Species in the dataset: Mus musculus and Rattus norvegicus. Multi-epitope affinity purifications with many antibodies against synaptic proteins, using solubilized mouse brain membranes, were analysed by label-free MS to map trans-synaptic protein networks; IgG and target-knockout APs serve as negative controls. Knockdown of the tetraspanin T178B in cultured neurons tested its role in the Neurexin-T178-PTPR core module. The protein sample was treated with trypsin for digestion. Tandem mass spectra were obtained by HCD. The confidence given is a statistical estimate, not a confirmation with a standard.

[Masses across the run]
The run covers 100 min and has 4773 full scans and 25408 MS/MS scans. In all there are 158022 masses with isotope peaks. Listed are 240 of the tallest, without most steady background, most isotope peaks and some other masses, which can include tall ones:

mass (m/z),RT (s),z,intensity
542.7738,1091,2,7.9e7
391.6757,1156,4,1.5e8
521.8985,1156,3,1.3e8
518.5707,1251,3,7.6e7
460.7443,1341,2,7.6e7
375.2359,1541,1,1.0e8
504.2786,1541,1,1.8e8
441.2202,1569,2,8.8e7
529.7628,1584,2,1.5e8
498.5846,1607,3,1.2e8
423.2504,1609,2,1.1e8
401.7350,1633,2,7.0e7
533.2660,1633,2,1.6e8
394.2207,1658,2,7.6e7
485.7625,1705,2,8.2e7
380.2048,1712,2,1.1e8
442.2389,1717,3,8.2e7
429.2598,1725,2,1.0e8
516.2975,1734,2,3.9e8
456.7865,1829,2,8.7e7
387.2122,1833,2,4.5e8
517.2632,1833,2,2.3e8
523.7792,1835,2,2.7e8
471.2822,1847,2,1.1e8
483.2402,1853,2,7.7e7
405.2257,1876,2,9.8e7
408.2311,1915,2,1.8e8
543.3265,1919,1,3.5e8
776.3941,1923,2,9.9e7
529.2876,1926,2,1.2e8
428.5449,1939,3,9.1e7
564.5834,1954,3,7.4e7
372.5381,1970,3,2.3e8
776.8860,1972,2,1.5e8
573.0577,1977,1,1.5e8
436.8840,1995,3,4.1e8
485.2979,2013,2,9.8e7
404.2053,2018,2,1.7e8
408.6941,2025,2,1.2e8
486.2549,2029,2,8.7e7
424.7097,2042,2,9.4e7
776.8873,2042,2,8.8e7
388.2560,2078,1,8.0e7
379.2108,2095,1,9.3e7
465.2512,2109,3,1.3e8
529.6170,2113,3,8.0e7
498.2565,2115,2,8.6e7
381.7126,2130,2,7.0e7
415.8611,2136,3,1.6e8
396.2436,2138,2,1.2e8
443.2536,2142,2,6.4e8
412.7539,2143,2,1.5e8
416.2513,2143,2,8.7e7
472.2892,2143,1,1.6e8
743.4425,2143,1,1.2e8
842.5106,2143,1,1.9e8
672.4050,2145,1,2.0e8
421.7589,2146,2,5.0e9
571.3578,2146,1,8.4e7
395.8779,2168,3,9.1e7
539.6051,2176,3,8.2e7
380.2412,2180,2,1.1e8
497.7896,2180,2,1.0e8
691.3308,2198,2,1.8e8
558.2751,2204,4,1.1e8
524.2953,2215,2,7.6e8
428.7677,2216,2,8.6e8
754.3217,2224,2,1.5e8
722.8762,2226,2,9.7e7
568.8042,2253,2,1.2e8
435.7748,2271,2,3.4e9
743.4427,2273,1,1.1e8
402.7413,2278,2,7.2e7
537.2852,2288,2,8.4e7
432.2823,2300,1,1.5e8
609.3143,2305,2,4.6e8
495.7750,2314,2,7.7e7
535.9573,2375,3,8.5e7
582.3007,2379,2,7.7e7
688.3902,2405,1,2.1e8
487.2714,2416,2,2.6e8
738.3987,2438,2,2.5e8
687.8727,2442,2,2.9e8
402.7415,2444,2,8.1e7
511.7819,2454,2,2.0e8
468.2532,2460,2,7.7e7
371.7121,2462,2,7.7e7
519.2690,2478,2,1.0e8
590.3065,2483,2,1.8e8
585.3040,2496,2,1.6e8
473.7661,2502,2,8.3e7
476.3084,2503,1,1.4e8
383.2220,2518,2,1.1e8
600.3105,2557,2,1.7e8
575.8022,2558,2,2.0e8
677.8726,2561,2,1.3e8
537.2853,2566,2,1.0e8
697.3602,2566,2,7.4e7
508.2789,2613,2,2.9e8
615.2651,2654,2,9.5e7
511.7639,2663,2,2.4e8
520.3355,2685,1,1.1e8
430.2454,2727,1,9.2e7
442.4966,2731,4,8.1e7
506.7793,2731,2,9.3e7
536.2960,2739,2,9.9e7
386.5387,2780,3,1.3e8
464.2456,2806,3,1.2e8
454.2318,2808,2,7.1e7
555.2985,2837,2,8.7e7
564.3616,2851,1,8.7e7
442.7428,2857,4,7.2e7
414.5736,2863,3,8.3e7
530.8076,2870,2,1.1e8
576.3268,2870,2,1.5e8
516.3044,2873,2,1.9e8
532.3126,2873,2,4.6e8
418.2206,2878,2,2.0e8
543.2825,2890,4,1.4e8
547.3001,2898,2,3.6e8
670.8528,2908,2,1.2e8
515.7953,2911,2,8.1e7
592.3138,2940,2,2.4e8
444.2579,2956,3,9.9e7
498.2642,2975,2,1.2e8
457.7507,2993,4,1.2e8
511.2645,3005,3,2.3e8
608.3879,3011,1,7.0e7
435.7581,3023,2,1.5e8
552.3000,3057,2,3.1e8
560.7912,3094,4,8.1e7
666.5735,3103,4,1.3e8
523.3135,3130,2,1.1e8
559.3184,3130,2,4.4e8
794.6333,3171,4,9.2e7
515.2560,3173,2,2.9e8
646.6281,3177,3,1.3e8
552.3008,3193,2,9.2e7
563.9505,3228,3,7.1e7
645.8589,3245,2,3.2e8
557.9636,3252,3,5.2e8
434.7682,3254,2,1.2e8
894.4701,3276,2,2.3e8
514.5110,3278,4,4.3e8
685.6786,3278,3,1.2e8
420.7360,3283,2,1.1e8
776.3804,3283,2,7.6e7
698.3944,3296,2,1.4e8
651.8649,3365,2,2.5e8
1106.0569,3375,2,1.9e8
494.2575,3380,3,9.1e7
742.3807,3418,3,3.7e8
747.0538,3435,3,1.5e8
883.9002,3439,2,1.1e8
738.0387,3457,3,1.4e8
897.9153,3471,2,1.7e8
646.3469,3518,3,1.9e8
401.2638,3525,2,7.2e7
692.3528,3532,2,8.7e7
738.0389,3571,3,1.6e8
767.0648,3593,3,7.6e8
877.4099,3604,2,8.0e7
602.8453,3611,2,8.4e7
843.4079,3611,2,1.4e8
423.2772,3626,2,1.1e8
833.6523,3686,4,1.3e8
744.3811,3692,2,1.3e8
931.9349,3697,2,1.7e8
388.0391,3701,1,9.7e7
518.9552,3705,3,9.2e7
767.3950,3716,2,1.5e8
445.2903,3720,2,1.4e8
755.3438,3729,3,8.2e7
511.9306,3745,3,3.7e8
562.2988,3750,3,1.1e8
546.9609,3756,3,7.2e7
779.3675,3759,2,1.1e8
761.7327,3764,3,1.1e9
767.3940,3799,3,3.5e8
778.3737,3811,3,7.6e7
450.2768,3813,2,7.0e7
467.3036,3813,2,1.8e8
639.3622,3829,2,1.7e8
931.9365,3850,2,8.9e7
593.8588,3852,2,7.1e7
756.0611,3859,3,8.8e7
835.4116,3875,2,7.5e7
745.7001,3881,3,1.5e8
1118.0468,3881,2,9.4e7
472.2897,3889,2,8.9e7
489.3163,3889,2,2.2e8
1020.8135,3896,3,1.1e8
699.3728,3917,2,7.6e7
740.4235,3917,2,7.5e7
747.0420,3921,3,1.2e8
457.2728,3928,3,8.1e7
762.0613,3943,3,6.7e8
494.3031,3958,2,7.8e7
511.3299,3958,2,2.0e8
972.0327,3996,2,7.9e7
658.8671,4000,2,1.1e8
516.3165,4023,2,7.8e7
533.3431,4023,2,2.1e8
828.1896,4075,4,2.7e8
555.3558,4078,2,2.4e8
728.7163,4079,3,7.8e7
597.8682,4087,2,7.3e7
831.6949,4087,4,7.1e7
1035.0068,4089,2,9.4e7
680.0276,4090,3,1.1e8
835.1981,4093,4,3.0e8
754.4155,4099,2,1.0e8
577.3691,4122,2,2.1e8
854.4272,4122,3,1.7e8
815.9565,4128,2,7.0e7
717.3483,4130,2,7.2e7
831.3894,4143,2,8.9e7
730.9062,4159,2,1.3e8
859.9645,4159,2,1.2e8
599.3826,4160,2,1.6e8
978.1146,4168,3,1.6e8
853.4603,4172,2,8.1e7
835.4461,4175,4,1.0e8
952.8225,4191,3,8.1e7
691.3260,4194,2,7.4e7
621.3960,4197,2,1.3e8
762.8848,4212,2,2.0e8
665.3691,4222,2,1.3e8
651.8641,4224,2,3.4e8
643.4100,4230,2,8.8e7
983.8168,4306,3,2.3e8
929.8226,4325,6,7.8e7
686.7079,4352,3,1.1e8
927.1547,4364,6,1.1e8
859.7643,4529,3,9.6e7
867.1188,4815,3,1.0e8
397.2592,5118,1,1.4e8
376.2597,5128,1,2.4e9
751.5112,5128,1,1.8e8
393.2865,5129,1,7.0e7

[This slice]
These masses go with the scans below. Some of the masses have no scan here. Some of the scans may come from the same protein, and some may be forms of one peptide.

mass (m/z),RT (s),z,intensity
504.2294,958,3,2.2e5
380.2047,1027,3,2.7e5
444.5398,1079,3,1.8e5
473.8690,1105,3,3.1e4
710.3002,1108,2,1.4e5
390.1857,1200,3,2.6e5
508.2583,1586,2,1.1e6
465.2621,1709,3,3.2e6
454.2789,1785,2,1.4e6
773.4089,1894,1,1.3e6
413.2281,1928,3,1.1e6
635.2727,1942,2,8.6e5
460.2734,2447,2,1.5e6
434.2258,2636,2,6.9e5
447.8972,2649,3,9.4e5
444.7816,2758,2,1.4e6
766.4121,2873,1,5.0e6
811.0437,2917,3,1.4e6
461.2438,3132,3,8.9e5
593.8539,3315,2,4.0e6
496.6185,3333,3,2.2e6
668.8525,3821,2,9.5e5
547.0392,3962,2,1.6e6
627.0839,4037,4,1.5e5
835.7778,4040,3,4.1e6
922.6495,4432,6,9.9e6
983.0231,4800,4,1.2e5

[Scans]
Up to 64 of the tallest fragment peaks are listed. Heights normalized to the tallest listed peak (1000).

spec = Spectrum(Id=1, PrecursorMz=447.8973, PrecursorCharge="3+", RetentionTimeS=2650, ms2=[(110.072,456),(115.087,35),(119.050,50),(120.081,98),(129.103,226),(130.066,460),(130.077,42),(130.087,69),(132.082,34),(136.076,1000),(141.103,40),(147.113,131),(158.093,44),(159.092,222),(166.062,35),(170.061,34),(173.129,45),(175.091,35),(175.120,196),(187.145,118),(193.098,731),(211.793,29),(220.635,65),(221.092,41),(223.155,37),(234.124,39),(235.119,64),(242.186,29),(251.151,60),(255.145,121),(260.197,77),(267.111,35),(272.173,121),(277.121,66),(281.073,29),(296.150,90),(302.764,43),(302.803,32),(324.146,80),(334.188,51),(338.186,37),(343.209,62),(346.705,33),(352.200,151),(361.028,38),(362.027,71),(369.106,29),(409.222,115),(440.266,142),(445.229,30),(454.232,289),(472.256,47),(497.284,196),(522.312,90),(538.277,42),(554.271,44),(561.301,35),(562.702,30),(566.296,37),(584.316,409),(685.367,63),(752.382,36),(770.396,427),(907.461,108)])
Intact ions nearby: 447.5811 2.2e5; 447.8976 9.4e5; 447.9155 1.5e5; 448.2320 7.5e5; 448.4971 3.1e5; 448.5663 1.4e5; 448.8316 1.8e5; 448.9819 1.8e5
Interpreted peaks:
y(1)	175.120
y(2)	272.173
y(3)	343.209
y(4)	440.266
y(4)++	220.635
y(5)	497.284
y(6)	584.316
y(7)	770.396
y(8)	907.461
y(8)++	454.232
y(10)++	561.301
b(2)	221.092
y(1)-NH3	158.093
y(2)-NH3	255.145
y(7)-H2O	752.382
y(8)-H2O++	445.229
b(5)-H2O	554.271
a(2)	193.098
internal IH-CO	223.155
internal IH	251.151
internal HW-CO	296.150
internal HW	324.146
internal TIH-H2O	334.188
internal TIH	352.200
internal TIHW	538.277
imm. H	110.072
imm. Y	136.076
imm. W	159.092
Sequences that fit:
* GYTIHWSGPAPR (99%)

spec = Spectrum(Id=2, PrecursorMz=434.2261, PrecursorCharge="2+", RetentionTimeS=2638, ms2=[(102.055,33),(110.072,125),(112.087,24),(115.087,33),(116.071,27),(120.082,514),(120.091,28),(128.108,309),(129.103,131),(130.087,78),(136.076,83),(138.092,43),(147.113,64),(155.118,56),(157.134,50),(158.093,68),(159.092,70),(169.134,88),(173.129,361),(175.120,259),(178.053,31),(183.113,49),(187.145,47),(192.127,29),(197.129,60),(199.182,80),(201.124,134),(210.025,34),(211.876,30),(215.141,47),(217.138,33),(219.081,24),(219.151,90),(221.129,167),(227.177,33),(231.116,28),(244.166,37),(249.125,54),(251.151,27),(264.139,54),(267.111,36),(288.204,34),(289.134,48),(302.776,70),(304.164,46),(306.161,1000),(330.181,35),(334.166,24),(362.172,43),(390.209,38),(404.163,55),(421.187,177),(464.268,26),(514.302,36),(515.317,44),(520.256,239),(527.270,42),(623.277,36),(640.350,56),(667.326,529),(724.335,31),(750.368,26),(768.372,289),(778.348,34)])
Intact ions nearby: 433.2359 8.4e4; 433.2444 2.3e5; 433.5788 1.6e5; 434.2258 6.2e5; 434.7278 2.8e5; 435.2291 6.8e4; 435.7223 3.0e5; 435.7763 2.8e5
Interpreted peaks:
y(1)	175.120
y(2)	306.161
y(3)	421.187
y(4)	520.256
y(5)	667.326
y(5)++	334.166
y(6)	768.372
b(2)	201.124
y(1)-NH3	158.093
y(2)-NH3	289.134
y(3)-NH3	404.163
y(6)-H2O	750.368
b(2)-H2O	183.113
b(3)-H2O	330.181
a(2)	173.129
internal TF-CO	221.129
internal TF-H2O	231.116
internal TF	249.125
internal FVD	362.172
imm. R-NH3	112.087
imm. F	120.082
Sequences that fit:
* VTFVDMR (99%)

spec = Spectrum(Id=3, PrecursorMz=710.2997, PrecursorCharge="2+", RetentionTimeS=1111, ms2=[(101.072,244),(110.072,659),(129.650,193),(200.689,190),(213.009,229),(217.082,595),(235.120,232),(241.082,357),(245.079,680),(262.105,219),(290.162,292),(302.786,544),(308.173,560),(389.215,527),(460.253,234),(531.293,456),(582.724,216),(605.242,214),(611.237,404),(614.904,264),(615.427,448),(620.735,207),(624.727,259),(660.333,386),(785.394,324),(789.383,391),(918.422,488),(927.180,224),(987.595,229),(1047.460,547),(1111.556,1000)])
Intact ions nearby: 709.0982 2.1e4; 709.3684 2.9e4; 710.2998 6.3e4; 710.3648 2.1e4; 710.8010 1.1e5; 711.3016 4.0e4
Interpreted peaks:
y(3)	389.215
y(4)	460.253
y(5)	531.293
y(6)	660.333
y(7)	789.383
y(8)	918.422
y(9)	1047.460
b(2)	245.079
a(2)	217.082
imm. Q	101.072
Sequences that fit:
* DEQEEEEAANQK (99%)

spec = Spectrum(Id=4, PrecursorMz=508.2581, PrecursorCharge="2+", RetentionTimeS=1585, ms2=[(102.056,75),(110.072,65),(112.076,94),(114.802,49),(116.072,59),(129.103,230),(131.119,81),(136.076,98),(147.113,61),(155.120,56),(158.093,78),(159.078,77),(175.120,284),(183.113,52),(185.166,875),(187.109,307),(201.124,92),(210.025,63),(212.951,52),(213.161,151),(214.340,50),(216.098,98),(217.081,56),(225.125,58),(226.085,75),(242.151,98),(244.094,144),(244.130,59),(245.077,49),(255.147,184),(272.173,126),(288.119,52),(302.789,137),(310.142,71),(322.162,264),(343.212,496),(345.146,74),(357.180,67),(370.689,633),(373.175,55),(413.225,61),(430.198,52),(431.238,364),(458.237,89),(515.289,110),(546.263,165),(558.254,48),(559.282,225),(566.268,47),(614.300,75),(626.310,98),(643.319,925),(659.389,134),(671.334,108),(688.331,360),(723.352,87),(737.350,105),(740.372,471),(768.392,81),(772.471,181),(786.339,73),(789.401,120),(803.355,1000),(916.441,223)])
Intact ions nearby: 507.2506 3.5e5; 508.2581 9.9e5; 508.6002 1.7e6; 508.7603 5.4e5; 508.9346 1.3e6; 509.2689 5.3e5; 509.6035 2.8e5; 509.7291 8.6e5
Interpreted peaks:
y(1)	175.120
y(2)	272.173
y(3)	343.212
y(4)	458.237
y(5)	559.282
y(6)	688.331
y(7)	803.355
y(8)	916.441
b(2)	213.161
y(1)-NH3	158.093
y(2)-NH3	255.147
y(7)-NH3	786.339
a(2)	185.166
internal TDA	288.119
imm. E	102.056
Sequences that fit:
* VLDETDAPR (99%)

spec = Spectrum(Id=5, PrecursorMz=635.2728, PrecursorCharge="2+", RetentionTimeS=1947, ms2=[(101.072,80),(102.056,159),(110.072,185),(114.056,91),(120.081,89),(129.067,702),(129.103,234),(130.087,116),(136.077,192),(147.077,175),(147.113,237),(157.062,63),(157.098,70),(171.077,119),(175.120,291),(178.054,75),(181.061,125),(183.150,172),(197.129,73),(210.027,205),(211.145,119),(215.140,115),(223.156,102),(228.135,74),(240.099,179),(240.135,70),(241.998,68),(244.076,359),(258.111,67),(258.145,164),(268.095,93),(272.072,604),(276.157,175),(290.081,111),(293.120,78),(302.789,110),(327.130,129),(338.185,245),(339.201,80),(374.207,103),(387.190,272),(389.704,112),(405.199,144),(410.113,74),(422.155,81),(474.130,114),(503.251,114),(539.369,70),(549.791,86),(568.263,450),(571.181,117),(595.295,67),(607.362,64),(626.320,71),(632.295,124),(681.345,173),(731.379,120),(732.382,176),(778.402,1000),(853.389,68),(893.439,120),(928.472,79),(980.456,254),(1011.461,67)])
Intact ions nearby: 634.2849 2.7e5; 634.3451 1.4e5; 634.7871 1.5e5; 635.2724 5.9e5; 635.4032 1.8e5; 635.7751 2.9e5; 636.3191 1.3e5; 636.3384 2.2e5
Interpreted peaks:
y(1)	147.113
y(2)	276.157
y(3)	405.199
y(4)	568.263
y(5)	681.345
y(6)	778.402
y(6)++	389.704
y(7)	893.439
y(8)	980.456
b(2)	290.081
y(1)-H2O	129.103
y(1)-NH3	130.087
y(2)-H2O	258.145
y(3)-H2O	387.190
b(2)-H2O	272.072
b(4)-H2O	474.130
b(5)-H2O	571.181
a(1)	102.056
internal PL-CO	183.150
internal PL	211.145
internal PLY	374.207
internal YEE	422.155
internal PLYE	503.251
internal PLYEE	632.295
imm. Y	136.077
Sequences that fit:
* EC(+57.02)SDPLYEEK (99%)

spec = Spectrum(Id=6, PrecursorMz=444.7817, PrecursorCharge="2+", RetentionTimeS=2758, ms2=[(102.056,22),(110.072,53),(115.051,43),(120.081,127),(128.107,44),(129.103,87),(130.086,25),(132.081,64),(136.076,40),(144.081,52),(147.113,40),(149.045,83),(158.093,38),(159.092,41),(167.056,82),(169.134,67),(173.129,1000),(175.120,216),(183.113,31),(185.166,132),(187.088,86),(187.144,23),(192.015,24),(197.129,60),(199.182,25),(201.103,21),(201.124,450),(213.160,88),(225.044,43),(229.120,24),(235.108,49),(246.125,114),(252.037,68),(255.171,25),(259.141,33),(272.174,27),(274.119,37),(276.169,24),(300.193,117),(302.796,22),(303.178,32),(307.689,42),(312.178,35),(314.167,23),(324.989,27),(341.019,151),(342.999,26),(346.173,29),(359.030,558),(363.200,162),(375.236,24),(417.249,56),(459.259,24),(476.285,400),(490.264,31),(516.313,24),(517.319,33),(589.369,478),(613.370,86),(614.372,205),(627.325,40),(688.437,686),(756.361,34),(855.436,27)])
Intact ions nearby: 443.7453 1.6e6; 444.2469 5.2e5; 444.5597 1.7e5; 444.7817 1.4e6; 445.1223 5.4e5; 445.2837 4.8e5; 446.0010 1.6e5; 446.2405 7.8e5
Interpreted peaks:
y(1)	175.120
y(2)	276.169
y(3)	363.200
y(4)	476.285
y(5)	589.369
y(6)	688.437
b(2)	201.124
b(3)	300.193
y(1)-NH3	158.093
y(2)-NH3	259.141
y(3)-NH3	346.173
y(4)-NH3	459.259
b(2)-H2O	183.113
a(2)	173.129
internal IV-CO	185.166
internal IV	213.160
Sequences that fit:
* SIVLLSTR (99%)

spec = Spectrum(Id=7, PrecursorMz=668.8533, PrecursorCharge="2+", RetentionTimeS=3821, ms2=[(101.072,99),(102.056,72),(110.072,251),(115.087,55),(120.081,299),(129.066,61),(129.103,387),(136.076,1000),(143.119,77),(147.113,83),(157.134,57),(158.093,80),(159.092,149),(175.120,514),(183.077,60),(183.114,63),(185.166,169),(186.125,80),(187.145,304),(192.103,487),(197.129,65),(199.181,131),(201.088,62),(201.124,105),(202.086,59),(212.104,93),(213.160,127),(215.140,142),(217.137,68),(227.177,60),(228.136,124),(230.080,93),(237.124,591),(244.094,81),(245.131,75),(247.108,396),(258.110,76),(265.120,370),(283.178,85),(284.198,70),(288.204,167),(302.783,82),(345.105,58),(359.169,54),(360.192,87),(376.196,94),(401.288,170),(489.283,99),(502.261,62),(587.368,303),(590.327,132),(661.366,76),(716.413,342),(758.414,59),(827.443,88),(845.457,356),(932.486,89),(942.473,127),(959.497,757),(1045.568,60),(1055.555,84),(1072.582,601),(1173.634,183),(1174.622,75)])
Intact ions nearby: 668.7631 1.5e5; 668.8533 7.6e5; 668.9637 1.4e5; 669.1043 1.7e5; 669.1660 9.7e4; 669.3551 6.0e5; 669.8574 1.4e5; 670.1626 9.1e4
Interpreted peaks:
y(1)	175.120
y(2)	288.204
y(3)	401.288
y(4)	587.368
y(5)	716.413
y(6)	845.457
y(7)	959.497
y(8)	1072.582
y(9)	1173.634
b(2)	265.120
y(1)-NH3	158.093
y(6)-H2O	827.443
y(7)-NH3	942.473
y(8)-NH3	1055.555
b(2)-H2O	247.108
b(3)-H2O	360.192
a(2)	237.124
internal TL-CO	187.145
internal TL-H2O	197.129
internal LL-CO	199.181
internal TL	215.140
internal LL	227.177
internal LN	228.136
internal NE	244.094
imm. E	102.056
imm. Y	136.076
imm. W	159.092
Sequences that fit:
* YTLNEEWLLR (99%)

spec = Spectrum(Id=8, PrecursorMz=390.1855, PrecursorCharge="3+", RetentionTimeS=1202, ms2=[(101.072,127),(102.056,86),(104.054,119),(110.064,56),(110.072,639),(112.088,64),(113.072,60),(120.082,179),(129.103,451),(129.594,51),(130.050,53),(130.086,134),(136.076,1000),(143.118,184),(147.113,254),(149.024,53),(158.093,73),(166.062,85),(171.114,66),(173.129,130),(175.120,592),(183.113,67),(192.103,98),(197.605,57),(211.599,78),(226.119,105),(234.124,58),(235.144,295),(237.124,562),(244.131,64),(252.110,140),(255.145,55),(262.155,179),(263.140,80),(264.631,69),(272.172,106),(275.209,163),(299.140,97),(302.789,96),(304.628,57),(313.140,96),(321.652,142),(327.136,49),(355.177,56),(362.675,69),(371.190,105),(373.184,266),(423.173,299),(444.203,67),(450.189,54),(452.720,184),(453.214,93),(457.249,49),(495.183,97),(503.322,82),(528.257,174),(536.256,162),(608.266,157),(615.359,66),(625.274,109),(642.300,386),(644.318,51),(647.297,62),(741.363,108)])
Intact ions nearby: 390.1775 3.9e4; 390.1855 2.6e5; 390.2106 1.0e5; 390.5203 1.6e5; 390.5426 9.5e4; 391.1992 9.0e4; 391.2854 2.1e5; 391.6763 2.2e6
Interpreted peaks:
y(1)	175.120
y(2)	262.155
y(4)	528.257
y(4)++	264.631
y(5)	642.300
y(5)++	321.652
y(6)	741.363
y(6)++	371.190
y(7)++	452.720
y(1)-NH3	158.093
y(3)-H2O	373.184
y(5)-NH3	625.274
y(5)-NH3++	313.140
y(6)-NH3++	362.675
y(7)-NH3++	444.203
a(2)	237.124
internal YV-CO	235.144
internal NH	252.110
internal YV	263.140
internal YY-CO	299.140
internal YY	327.136
imm. E	102.056
imm. H	110.072
imm. R-NH3	112.088
imm. Y	136.076
Sequences that fit:
* TYYVNHESR (99%)

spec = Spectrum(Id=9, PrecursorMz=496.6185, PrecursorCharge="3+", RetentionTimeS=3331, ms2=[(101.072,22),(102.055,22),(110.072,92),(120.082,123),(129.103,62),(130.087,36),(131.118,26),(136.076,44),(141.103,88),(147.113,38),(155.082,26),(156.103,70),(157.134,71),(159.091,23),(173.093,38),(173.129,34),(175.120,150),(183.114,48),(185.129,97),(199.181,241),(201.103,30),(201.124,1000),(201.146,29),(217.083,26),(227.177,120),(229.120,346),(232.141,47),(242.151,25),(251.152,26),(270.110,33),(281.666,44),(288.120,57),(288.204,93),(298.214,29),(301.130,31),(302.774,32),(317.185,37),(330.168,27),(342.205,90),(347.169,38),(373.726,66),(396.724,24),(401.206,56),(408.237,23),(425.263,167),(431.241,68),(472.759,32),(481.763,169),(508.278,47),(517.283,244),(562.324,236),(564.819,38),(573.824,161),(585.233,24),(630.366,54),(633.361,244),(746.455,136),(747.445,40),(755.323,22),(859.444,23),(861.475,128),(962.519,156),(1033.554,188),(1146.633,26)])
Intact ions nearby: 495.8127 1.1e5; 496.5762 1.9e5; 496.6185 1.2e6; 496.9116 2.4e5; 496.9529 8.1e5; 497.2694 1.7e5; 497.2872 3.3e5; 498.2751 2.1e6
Interpreted peaks:
y(1)	175.120
y(2)	288.204
y(3)	425.263
y(4)	562.324
y(4)++	281.666
y(5)	633.361
y(5)++	317.185
y(6)	746.455
y(6)++	373.726
y(7)	861.475
y(7)++	431.241
y(8)	962.519
y(8)++	481.763
y(9)	1033.554
y(9)++	517.283
y(10)	1146.633
y(10)++	573.824
y(11)++	630.366
b(2)	229.120
b(3)	342.205
y(3)-NH3	408.237
y(8)-H2O++	472.759
y(9)-H2O++	508.278
y(10)-H2O++	564.819
a(2)	201.124
internal AT-H2O	155.082
internal LA-CO	157.134
internal AT	173.093
internal LA	185.129
internal II-CO	199.181
internal TD	217.083
internal II	227.177
internal HL	251.152
internal ATD-H2O	270.110
internal ATD	288.120
internal ILA	298.214
internal TDL	330.168
internal LATD	401.206
imm. H	110.072
Sequences that fit:
* DIILATDLAHHLR (99%)

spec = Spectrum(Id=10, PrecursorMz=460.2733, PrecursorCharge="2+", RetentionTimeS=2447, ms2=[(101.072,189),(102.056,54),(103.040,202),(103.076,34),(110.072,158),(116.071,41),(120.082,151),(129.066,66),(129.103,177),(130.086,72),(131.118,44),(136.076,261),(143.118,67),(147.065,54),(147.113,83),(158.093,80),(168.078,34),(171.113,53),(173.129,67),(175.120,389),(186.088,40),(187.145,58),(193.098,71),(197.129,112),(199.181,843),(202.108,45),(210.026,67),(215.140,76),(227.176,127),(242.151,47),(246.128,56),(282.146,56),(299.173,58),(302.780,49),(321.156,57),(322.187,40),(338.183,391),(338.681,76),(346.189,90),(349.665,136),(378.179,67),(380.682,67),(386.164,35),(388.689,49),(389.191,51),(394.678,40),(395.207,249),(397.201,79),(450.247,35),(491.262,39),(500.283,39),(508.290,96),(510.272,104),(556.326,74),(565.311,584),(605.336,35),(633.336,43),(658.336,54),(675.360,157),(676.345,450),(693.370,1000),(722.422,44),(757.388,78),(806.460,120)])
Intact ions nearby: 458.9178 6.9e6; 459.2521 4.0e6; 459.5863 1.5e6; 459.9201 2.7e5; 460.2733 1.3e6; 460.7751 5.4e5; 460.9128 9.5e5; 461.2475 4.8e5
Interpreted peaks:
y(1)	175.120
y(2)	338.183
y(3)	395.207
y(4)	508.290
y(5)	565.311
y(6)	693.370
y(7)	806.460
b(2)	227.176
y(1)-NH3	158.093
y(2)-NH3	321.156
y(3)-NH3	378.179
y(4)-NH3	491.262
y(6)-NH3	676.345
a(2)	199.181
internal GL-CO	143.118
internal GL	171.113
internal QG	186.088
internal IQ	242.151
internal IQG	299.173
imm. Q	101.072
imm. Y	136.076
Sequences that fit:
* LIQGLGYR (99%)

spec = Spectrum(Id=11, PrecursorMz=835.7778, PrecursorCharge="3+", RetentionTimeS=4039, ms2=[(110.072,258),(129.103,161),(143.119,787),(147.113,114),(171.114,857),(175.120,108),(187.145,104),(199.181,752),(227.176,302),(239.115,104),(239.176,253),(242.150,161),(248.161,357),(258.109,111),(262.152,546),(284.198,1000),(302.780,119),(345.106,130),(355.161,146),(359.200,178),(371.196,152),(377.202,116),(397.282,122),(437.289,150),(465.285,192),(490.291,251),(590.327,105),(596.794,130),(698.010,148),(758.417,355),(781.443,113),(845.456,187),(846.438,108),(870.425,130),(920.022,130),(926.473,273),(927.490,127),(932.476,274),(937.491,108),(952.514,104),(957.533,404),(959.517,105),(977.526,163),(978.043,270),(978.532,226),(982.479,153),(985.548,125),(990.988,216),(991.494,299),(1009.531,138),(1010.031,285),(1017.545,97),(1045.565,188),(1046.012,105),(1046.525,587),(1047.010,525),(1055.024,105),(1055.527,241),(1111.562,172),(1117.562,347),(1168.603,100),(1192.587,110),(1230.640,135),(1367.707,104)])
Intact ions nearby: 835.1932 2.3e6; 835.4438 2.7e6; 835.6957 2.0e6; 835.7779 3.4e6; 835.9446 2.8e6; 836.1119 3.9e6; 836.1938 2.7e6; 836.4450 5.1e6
Interpreted peaks:
y(1)	147.113
y(2)	248.161
y(3)	377.202
y(4)	490.291
y(8)	957.533
y(9)	1117.562
y(10)	1230.640
y(11)	1367.707
y(15)++	926.473
y(16)++	990.988
y(17)++	1055.024
y(18)++	1111.562
b(2)	171.114
b(3)	284.198
b(4)	397.282
y(1)-H2O	129.103
y(16)-NH3++	982.479
y(17)-H2O++	1046.012
y(17)-NH3++	1046.525
a(2)	143.119
internal II-CO	199.181
internal II	227.176
internal IQ	242.150
internal QE	258.109
internal PEQ	355.161
internal IQE	371.196
imm. H	110.072
y(16)++ isotope	991.494
y(17)++ isotope	1055.527
Sequences that fit:
* AVIIQELENQHLC(+57.02)PEQILETK (99%)

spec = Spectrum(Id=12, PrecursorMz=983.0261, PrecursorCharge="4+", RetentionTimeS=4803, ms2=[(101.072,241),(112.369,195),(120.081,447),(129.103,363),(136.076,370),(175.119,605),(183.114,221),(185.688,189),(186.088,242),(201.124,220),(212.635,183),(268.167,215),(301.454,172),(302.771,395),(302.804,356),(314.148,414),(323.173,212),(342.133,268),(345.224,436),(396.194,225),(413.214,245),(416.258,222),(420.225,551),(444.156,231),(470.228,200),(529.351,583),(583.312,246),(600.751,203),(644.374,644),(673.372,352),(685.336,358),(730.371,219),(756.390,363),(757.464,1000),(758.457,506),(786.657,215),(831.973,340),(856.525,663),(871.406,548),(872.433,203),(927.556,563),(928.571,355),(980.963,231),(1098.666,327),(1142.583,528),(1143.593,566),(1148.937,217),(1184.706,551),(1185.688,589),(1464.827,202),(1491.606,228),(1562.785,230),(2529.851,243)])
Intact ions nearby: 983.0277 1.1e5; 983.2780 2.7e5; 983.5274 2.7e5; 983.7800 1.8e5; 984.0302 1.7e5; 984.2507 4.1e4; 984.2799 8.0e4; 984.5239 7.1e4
Interpreted peaks:
y(1)	175.119
y(3)	345.224
y(4)	416.258
y(5)	529.351
y(6)	644.374
y(7)	757.464
y(8)	856.525
y(9)	927.556
y(12)	1184.706
b(2)	186.088
b(3)	314.148
b(4)	413.214
b(6)	673.372
b(10)	1142.583
b(4)-NH3	396.194
internal SL-H2O	183.114
internal SL	201.124
internal PPQ	323.173
internal PDE	342.133
internal PPPQ	420.225
internal PC(+57.02)AD	444.156
internal KPDE	470.228
imm. Q	101.072
imm. F	120.081
b(10) isotope	1143.593
Sequences that fit:
* GQQVFLKPDEPPPQPC(+57.02)ADSLQDALLSLGAVIDIAGLR (90%)

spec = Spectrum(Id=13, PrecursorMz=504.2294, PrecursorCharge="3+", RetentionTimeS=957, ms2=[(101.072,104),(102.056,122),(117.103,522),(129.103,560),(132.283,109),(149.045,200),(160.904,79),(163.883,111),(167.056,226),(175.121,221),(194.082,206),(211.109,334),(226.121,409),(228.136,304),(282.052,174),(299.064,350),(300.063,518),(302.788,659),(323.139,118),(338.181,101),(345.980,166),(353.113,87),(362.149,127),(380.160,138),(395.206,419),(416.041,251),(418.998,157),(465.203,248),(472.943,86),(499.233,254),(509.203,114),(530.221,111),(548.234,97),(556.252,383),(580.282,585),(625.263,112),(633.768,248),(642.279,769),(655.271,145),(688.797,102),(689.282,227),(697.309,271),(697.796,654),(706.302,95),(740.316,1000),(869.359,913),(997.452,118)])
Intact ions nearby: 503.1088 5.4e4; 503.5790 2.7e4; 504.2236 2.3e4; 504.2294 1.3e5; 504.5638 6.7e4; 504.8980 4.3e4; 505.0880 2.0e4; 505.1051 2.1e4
Interpreted peaks:
y(1)	175.121
y(2)	338.181
y(3)	395.206
y(5)	580.282
y(6)	740.316
y(7)	869.359
y(8)	997.452
y(8)++	499.233
y(9)++	556.252
y(11)++	642.279
y(12)++	706.302
b(2)	228.136
y(6)-NH3++	362.149
y(11)-NH3++	633.768
y(12)-H2O++	697.309
y(12)-NH3++	697.796
b(2)-NH3	211.109
imm. Q	101.072
imm. E	102.056
Sequences that fit:
* VQGDNKEC(+57.02)GQGYR (99%)

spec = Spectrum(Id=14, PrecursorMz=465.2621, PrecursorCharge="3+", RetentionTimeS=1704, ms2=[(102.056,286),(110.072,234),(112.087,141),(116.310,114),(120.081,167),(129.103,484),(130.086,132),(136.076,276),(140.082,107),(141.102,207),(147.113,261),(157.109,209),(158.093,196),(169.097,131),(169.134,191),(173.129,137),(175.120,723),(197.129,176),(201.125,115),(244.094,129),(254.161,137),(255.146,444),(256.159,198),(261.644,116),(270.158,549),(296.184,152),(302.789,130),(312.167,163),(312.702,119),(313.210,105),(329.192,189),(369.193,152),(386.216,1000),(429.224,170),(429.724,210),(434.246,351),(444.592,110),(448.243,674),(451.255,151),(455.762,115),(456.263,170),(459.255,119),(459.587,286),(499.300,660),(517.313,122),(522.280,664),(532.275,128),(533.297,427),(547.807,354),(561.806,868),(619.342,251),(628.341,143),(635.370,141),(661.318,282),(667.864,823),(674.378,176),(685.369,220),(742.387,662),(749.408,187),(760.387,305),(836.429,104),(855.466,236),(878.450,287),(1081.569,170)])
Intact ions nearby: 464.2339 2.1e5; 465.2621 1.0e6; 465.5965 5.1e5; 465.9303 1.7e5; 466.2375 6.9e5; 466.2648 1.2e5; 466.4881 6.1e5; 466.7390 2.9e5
Interpreted peaks:
y(1)	175.120
y(3)	329.192
y(4)	386.216
y(5)	499.300
y(6)	628.341
y(7)	685.369
y(8)	742.387
y(9)	855.466
y(11)	1081.569
y(12)++	619.342
b(2)	313.210
b(2)++	157.109
b(4)++	270.158
b(8)++	448.243
b(10)++	533.297
b(11)++	561.806
y(1)-NH3	158.093
y(2)-H2O	254.161
y(2)-NH3	255.146
y(3)-NH3	312.167
y(4)-NH3	369.193
b(2)-NH3	296.184
b(4)-NH3	522.280
b(4)-NH3++	261.644
b(5)-NH3	635.370
b(7)-NH3	749.408
b(8)-NH3	878.450
p-H2O+++	459.255
p-NH3+++	459.587
internal GGE	244.094
imm. E	102.056
imm. R-NH3	112.087
Sequences that fit:
* RRPEIGGELGGPR (99%)

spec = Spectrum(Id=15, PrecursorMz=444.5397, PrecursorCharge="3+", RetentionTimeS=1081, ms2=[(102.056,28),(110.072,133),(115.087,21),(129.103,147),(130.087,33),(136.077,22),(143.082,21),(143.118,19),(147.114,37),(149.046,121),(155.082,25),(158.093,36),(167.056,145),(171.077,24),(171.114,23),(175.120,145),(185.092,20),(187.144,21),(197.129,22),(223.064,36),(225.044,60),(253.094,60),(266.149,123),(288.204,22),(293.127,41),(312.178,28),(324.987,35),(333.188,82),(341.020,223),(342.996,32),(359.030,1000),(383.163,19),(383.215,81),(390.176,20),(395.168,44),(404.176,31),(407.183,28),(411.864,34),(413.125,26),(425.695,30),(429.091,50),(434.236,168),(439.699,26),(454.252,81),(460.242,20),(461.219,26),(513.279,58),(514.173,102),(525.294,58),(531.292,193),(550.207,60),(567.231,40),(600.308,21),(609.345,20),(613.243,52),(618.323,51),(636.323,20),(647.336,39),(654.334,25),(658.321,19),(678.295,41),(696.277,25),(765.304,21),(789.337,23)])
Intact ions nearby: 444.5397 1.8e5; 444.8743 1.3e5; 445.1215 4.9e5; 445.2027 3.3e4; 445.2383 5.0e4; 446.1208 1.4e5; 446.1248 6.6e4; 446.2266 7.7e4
Interpreted peaks:
y(1)	175.120
y(3)	333.188
y(4)	434.236
y(5)	531.292
y(5)++	266.149
y(6)	618.323
b(4)	514.173
b(5)	613.243
y(1)-NH3	158.093
y(5)-H2O	513.279
y(6)-H2O	600.308
b(6)-H2O	696.277
internal C(+57.02)HD	413.125
imm. H	110.072
Sequences that fit:
* TC(+57.02)HDVTSPTGTR (99%)

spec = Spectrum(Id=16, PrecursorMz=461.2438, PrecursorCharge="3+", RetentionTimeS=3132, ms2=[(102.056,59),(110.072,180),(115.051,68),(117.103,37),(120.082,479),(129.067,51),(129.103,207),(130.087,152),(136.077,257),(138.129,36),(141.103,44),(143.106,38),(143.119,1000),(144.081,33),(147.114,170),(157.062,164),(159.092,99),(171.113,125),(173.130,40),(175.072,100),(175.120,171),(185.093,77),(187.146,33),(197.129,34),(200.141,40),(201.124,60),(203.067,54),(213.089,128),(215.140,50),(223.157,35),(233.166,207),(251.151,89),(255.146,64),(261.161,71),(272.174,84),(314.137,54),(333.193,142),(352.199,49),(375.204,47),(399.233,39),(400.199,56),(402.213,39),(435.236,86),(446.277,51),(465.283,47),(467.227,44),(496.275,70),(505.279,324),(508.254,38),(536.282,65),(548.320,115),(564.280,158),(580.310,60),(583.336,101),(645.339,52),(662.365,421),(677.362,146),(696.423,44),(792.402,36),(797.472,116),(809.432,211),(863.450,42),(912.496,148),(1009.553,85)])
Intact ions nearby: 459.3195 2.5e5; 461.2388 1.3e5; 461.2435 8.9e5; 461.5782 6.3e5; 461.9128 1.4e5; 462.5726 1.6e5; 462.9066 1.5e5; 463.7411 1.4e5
Interpreted peaks:
y(1)	147.114
y(2)	333.193
y(3)	446.277
y(4)	583.336
y(5)	696.423
y(6)	797.472
y(6)++	399.233
y(7)	912.496
y(8)	1009.553
y(8)++	505.279
b(2)	171.113
y(1)-H2O	129.103
y(1)-NH3	130.087
y(8)-H2O++	496.275
a(2)	143.119
internal PDT	314.137
internal TLH	352.199
internal TLHI	465.283
internal DTLH	467.227
internal PDTLH	564.280
internal PDTLHI	677.362
imm. H	110.072
imm. W	159.092
Sequences that fit:
* GISDPDTLHIWK (99%)
Probably mixed in: IFNLYPR (2+, m/z 461.76): y(1) 175.120, b(2) 261.161, y(2) 272.174, b(3) 375.204, y(3) 435.236, y(4) 548.320, y(5) 662.365, y(6) 809.432

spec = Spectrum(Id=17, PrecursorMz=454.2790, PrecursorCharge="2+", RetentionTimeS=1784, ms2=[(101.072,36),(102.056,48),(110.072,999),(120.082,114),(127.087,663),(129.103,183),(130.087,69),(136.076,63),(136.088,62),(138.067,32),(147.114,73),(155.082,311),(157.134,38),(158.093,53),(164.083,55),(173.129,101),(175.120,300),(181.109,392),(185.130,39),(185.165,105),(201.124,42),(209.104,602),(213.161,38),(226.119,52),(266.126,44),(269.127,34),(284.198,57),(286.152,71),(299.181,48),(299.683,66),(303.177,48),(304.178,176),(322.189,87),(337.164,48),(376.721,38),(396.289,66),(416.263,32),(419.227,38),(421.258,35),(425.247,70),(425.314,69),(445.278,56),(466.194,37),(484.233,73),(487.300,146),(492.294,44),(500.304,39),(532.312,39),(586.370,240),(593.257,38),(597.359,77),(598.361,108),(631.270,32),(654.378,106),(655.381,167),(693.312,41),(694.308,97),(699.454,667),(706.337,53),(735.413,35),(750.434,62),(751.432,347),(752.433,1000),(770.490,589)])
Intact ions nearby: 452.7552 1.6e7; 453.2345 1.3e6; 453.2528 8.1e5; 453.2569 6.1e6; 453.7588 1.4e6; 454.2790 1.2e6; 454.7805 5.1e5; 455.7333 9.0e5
Interpreted peaks:
y(1)	175.120
y(2)	303.177
y(3)	416.263
y(4)	487.300
y(5)	586.370
y(6)	699.454
y(7)	770.490
b(2)	209.104
b(3)	322.189
b(4)	421.258
b(5)	492.294
y(1)-NH3	158.093
y(2)-NH3	286.152
b(3)-H2O	304.178
a(2)	181.109
p-H2O++	445.278
internal AL-CO	157.134
internal AL	185.130
internal LV-CO	185.165
internal LV	213.161
internal ALV	284.198
imm. Q	101.072
imm. H	110.072
Sequences that fit:
* HALVALQR (99%)

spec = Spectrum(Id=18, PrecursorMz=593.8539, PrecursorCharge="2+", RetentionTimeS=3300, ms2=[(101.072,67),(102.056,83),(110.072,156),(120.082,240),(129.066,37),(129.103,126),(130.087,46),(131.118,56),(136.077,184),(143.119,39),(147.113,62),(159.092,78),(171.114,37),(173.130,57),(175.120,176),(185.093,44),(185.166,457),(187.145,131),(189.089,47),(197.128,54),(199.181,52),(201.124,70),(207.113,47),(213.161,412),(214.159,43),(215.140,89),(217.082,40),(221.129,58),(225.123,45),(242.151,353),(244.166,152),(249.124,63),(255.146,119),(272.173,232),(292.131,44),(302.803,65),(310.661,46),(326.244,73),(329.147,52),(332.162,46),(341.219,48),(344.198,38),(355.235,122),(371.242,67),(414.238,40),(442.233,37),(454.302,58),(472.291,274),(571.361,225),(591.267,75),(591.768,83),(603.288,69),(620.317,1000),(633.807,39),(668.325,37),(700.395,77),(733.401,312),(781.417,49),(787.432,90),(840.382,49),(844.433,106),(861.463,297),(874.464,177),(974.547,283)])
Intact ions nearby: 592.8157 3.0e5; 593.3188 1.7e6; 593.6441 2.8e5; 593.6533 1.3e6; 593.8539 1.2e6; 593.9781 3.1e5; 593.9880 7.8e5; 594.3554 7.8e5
Interpreted peaks:
y(1)	175.120
y(6)	620.317
y(6)++	310.661
y(7)	733.401
y(8)	861.463
y(9)	974.547
b(2)	213.161
b(3)	326.244
b(4)	454.302
y(6)-NH3	603.288
y(8)-NH3	844.433
a(2)	185.166
internal IQ	242.151
internal AYG	292.131
internal PAY	332.162
internal IIQ	355.235
imm. Q	101.072
imm. Y	136.077
Sequences that fit:
* VIIQLPAYGGR (99%)

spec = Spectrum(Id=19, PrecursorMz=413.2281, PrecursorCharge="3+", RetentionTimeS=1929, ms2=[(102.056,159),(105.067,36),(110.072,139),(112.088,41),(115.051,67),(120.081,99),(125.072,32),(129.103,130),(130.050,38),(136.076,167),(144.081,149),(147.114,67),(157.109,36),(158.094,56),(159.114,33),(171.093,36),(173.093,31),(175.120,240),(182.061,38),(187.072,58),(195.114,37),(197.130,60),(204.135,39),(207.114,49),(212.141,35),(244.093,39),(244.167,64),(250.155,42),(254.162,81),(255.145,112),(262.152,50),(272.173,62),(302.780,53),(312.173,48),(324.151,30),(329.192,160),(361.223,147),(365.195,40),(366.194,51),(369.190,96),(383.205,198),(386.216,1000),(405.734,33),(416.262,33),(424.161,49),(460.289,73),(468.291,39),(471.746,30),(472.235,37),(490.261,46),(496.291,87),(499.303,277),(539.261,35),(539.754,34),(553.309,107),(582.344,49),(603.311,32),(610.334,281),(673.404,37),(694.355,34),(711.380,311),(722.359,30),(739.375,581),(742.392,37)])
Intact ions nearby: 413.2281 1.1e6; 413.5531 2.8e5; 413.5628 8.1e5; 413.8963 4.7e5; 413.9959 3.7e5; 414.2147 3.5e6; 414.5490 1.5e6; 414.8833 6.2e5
Against scan 14, this peptide measures about 156.10 Da lighter. The peaks in common include scan 14's y(1), y(3), y(4), y(5) and y(8).
Interpreted peaks:
y(1)	175.120
y(2)	272.173
y(3)	329.192
y(4)	386.216
y(5)	499.303
y(5)++	250.155
y(8)	742.392
b(2)	254.162
b(3)	383.205
b(4)	496.291
b(5)	553.309
b(6)	610.334
b(7)	739.375
y(1)-H2O	157.109
y(1)-NH3	158.094
y(2)-NH3	255.145
y(3)-NH3	312.173
y(4)-NH3	369.190
b(3)-H2O	365.195
b(7)-NH3	722.359
a(4)	468.291
a(7)	711.380
internal GG	115.051
internal GE	187.072
internal GGE	244.093
imm. E	102.056
imm. R-NH3	112.088
Sequences that fit:
* RPEIGGELGGPR (99%)

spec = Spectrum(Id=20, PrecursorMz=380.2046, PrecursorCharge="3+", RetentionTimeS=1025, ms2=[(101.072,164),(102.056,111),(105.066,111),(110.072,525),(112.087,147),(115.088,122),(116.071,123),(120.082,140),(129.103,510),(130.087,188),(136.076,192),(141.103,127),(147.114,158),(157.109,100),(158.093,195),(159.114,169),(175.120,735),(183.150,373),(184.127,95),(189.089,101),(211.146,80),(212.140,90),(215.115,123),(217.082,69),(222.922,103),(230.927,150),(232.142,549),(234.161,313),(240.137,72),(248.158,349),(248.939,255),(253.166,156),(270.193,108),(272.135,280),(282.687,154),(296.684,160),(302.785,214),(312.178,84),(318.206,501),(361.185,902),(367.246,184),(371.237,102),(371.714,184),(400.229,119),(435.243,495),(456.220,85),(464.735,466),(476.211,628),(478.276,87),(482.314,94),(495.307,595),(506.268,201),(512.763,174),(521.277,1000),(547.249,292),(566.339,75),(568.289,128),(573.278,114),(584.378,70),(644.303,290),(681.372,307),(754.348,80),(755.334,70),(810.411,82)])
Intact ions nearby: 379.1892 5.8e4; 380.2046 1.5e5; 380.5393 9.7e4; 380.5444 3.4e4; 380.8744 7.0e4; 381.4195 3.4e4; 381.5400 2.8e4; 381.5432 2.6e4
Interpreted peaks:
y(1)	175.120
y(2)	232.142
y(3)	361.185
y(4)	476.211
y(5)	547.249
y(6)	644.303
y(8)++	464.735
y(9)++	521.277
b(2)	211.146
b(3)	367.246
b(3)++	184.127
b(4)	495.307
b(4)++	248.158
b(5)++	296.684
y(1)-H2O	157.109
y(1)-NH3	158.093
y(2)-NH3	215.115
y(7)-H2O	754.348
y(7)-NH3	755.334
y(8)-NH3++	456.220
y(9)-NH3++	512.763
b(4)-NH3	478.276
a(2)	183.150
internal IR	270.193
imm. Q	101.072
imm. E	102.056
imm. R-NH3	112.087
Sequences that fit:
* PIRQPADEGR (99%)

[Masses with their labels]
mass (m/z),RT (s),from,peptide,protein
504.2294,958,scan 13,VQGDNKEC(+57.02)GQGYR,Thsd7a
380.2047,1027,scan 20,PIRQPADEGR,Thsd7a
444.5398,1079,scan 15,TC(+57.02)HDVTSPTGTR,Thsd7a
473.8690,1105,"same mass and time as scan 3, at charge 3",DEQEEEEAANQK,Cacna1a
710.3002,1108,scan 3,DEQEEEEAANQK,Cacna1a
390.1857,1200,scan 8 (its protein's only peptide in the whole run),TYYVNHESR,Nedd4 (rests on one peptide)
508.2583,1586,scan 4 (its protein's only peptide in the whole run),VLDETDAPR,Pcdha3 (rests on one peptide)
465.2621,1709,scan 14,RRPEIGGELGGPR,Slc8a1
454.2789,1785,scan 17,HALVALQR,Pde2a
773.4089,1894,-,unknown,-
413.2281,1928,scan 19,RPEIGGELGGPR,Slc8a1
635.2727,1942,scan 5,EC(+57.02)SDPLYEEK,Thsd7a
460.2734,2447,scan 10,LIQGLGYR,Cemip2
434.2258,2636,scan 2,VTFVDMR,Thsd7a
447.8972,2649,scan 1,GYTIHWSGPAPR,Cemip2
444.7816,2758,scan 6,SIVLLSTR,Cemip2
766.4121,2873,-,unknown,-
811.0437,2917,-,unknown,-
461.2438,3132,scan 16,GISDPDTLHIWK,Plxnd1
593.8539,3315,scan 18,VIIQLPAYGGR,Thsd7a
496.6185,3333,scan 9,DIILATDLAHHLR,Pde2a
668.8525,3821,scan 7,YTLNEEWLLR,Plxnd1
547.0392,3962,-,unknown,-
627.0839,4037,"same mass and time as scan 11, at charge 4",AVIIQELENQHLC(+57.02)PEQILETK,Thsd7a
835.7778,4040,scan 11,AVIIQELENQHLC(+57.02)PEQILETK,Thsd7a
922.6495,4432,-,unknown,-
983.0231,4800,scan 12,GQQVFLKPDEPPPQPC(+57.02)ADSLQDALLSLGAVIDIAGLR,Pde2a

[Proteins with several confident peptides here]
- Scans 1, 6 and 10: 3 peptides of hyaluronoglucosaminidase (Cemip2, A0A0G2JZA7, Rattus norvegicus). These scans cover residues 338-345, 1043-1054 and 1285-1292 of its 1383 residues.
- Scans 2, 5, 11, 13, 15, 18 and 20: 7 peptides of Thrombospondin type-1 domain-containing protein 7A (Thsd7a, F1MA97, Rattus norvegicus). These scans cover residues 364-375, 791-811, 976-988, 1098-1104, 1182-1191 and 1436-1456 of its 1645 residues.
- Scans 7 and 16: 2 peptides of Plexin-D1 (Plxnd1, Q3UH93, Mus musculus). These scans cover residues 1539-1548 and 1752-1763 of its 1925 residues.
- Scans 9, 12 and 17: 3 peptides of cGMP-dependent 3',5'-cyclic phosphodiesterase (Pde2a, Q01062, Rattus norvegicus). These scans cover residues 19-55, 174-181 and 751-763 of its 928 residues.
- Scans 14 and 19: 2 peptides of Sodium/calcium exchanger 1 (Slc8a1, Q01728, Rattus norvegicus). These scans cover residues 927-939 of its 971 residues.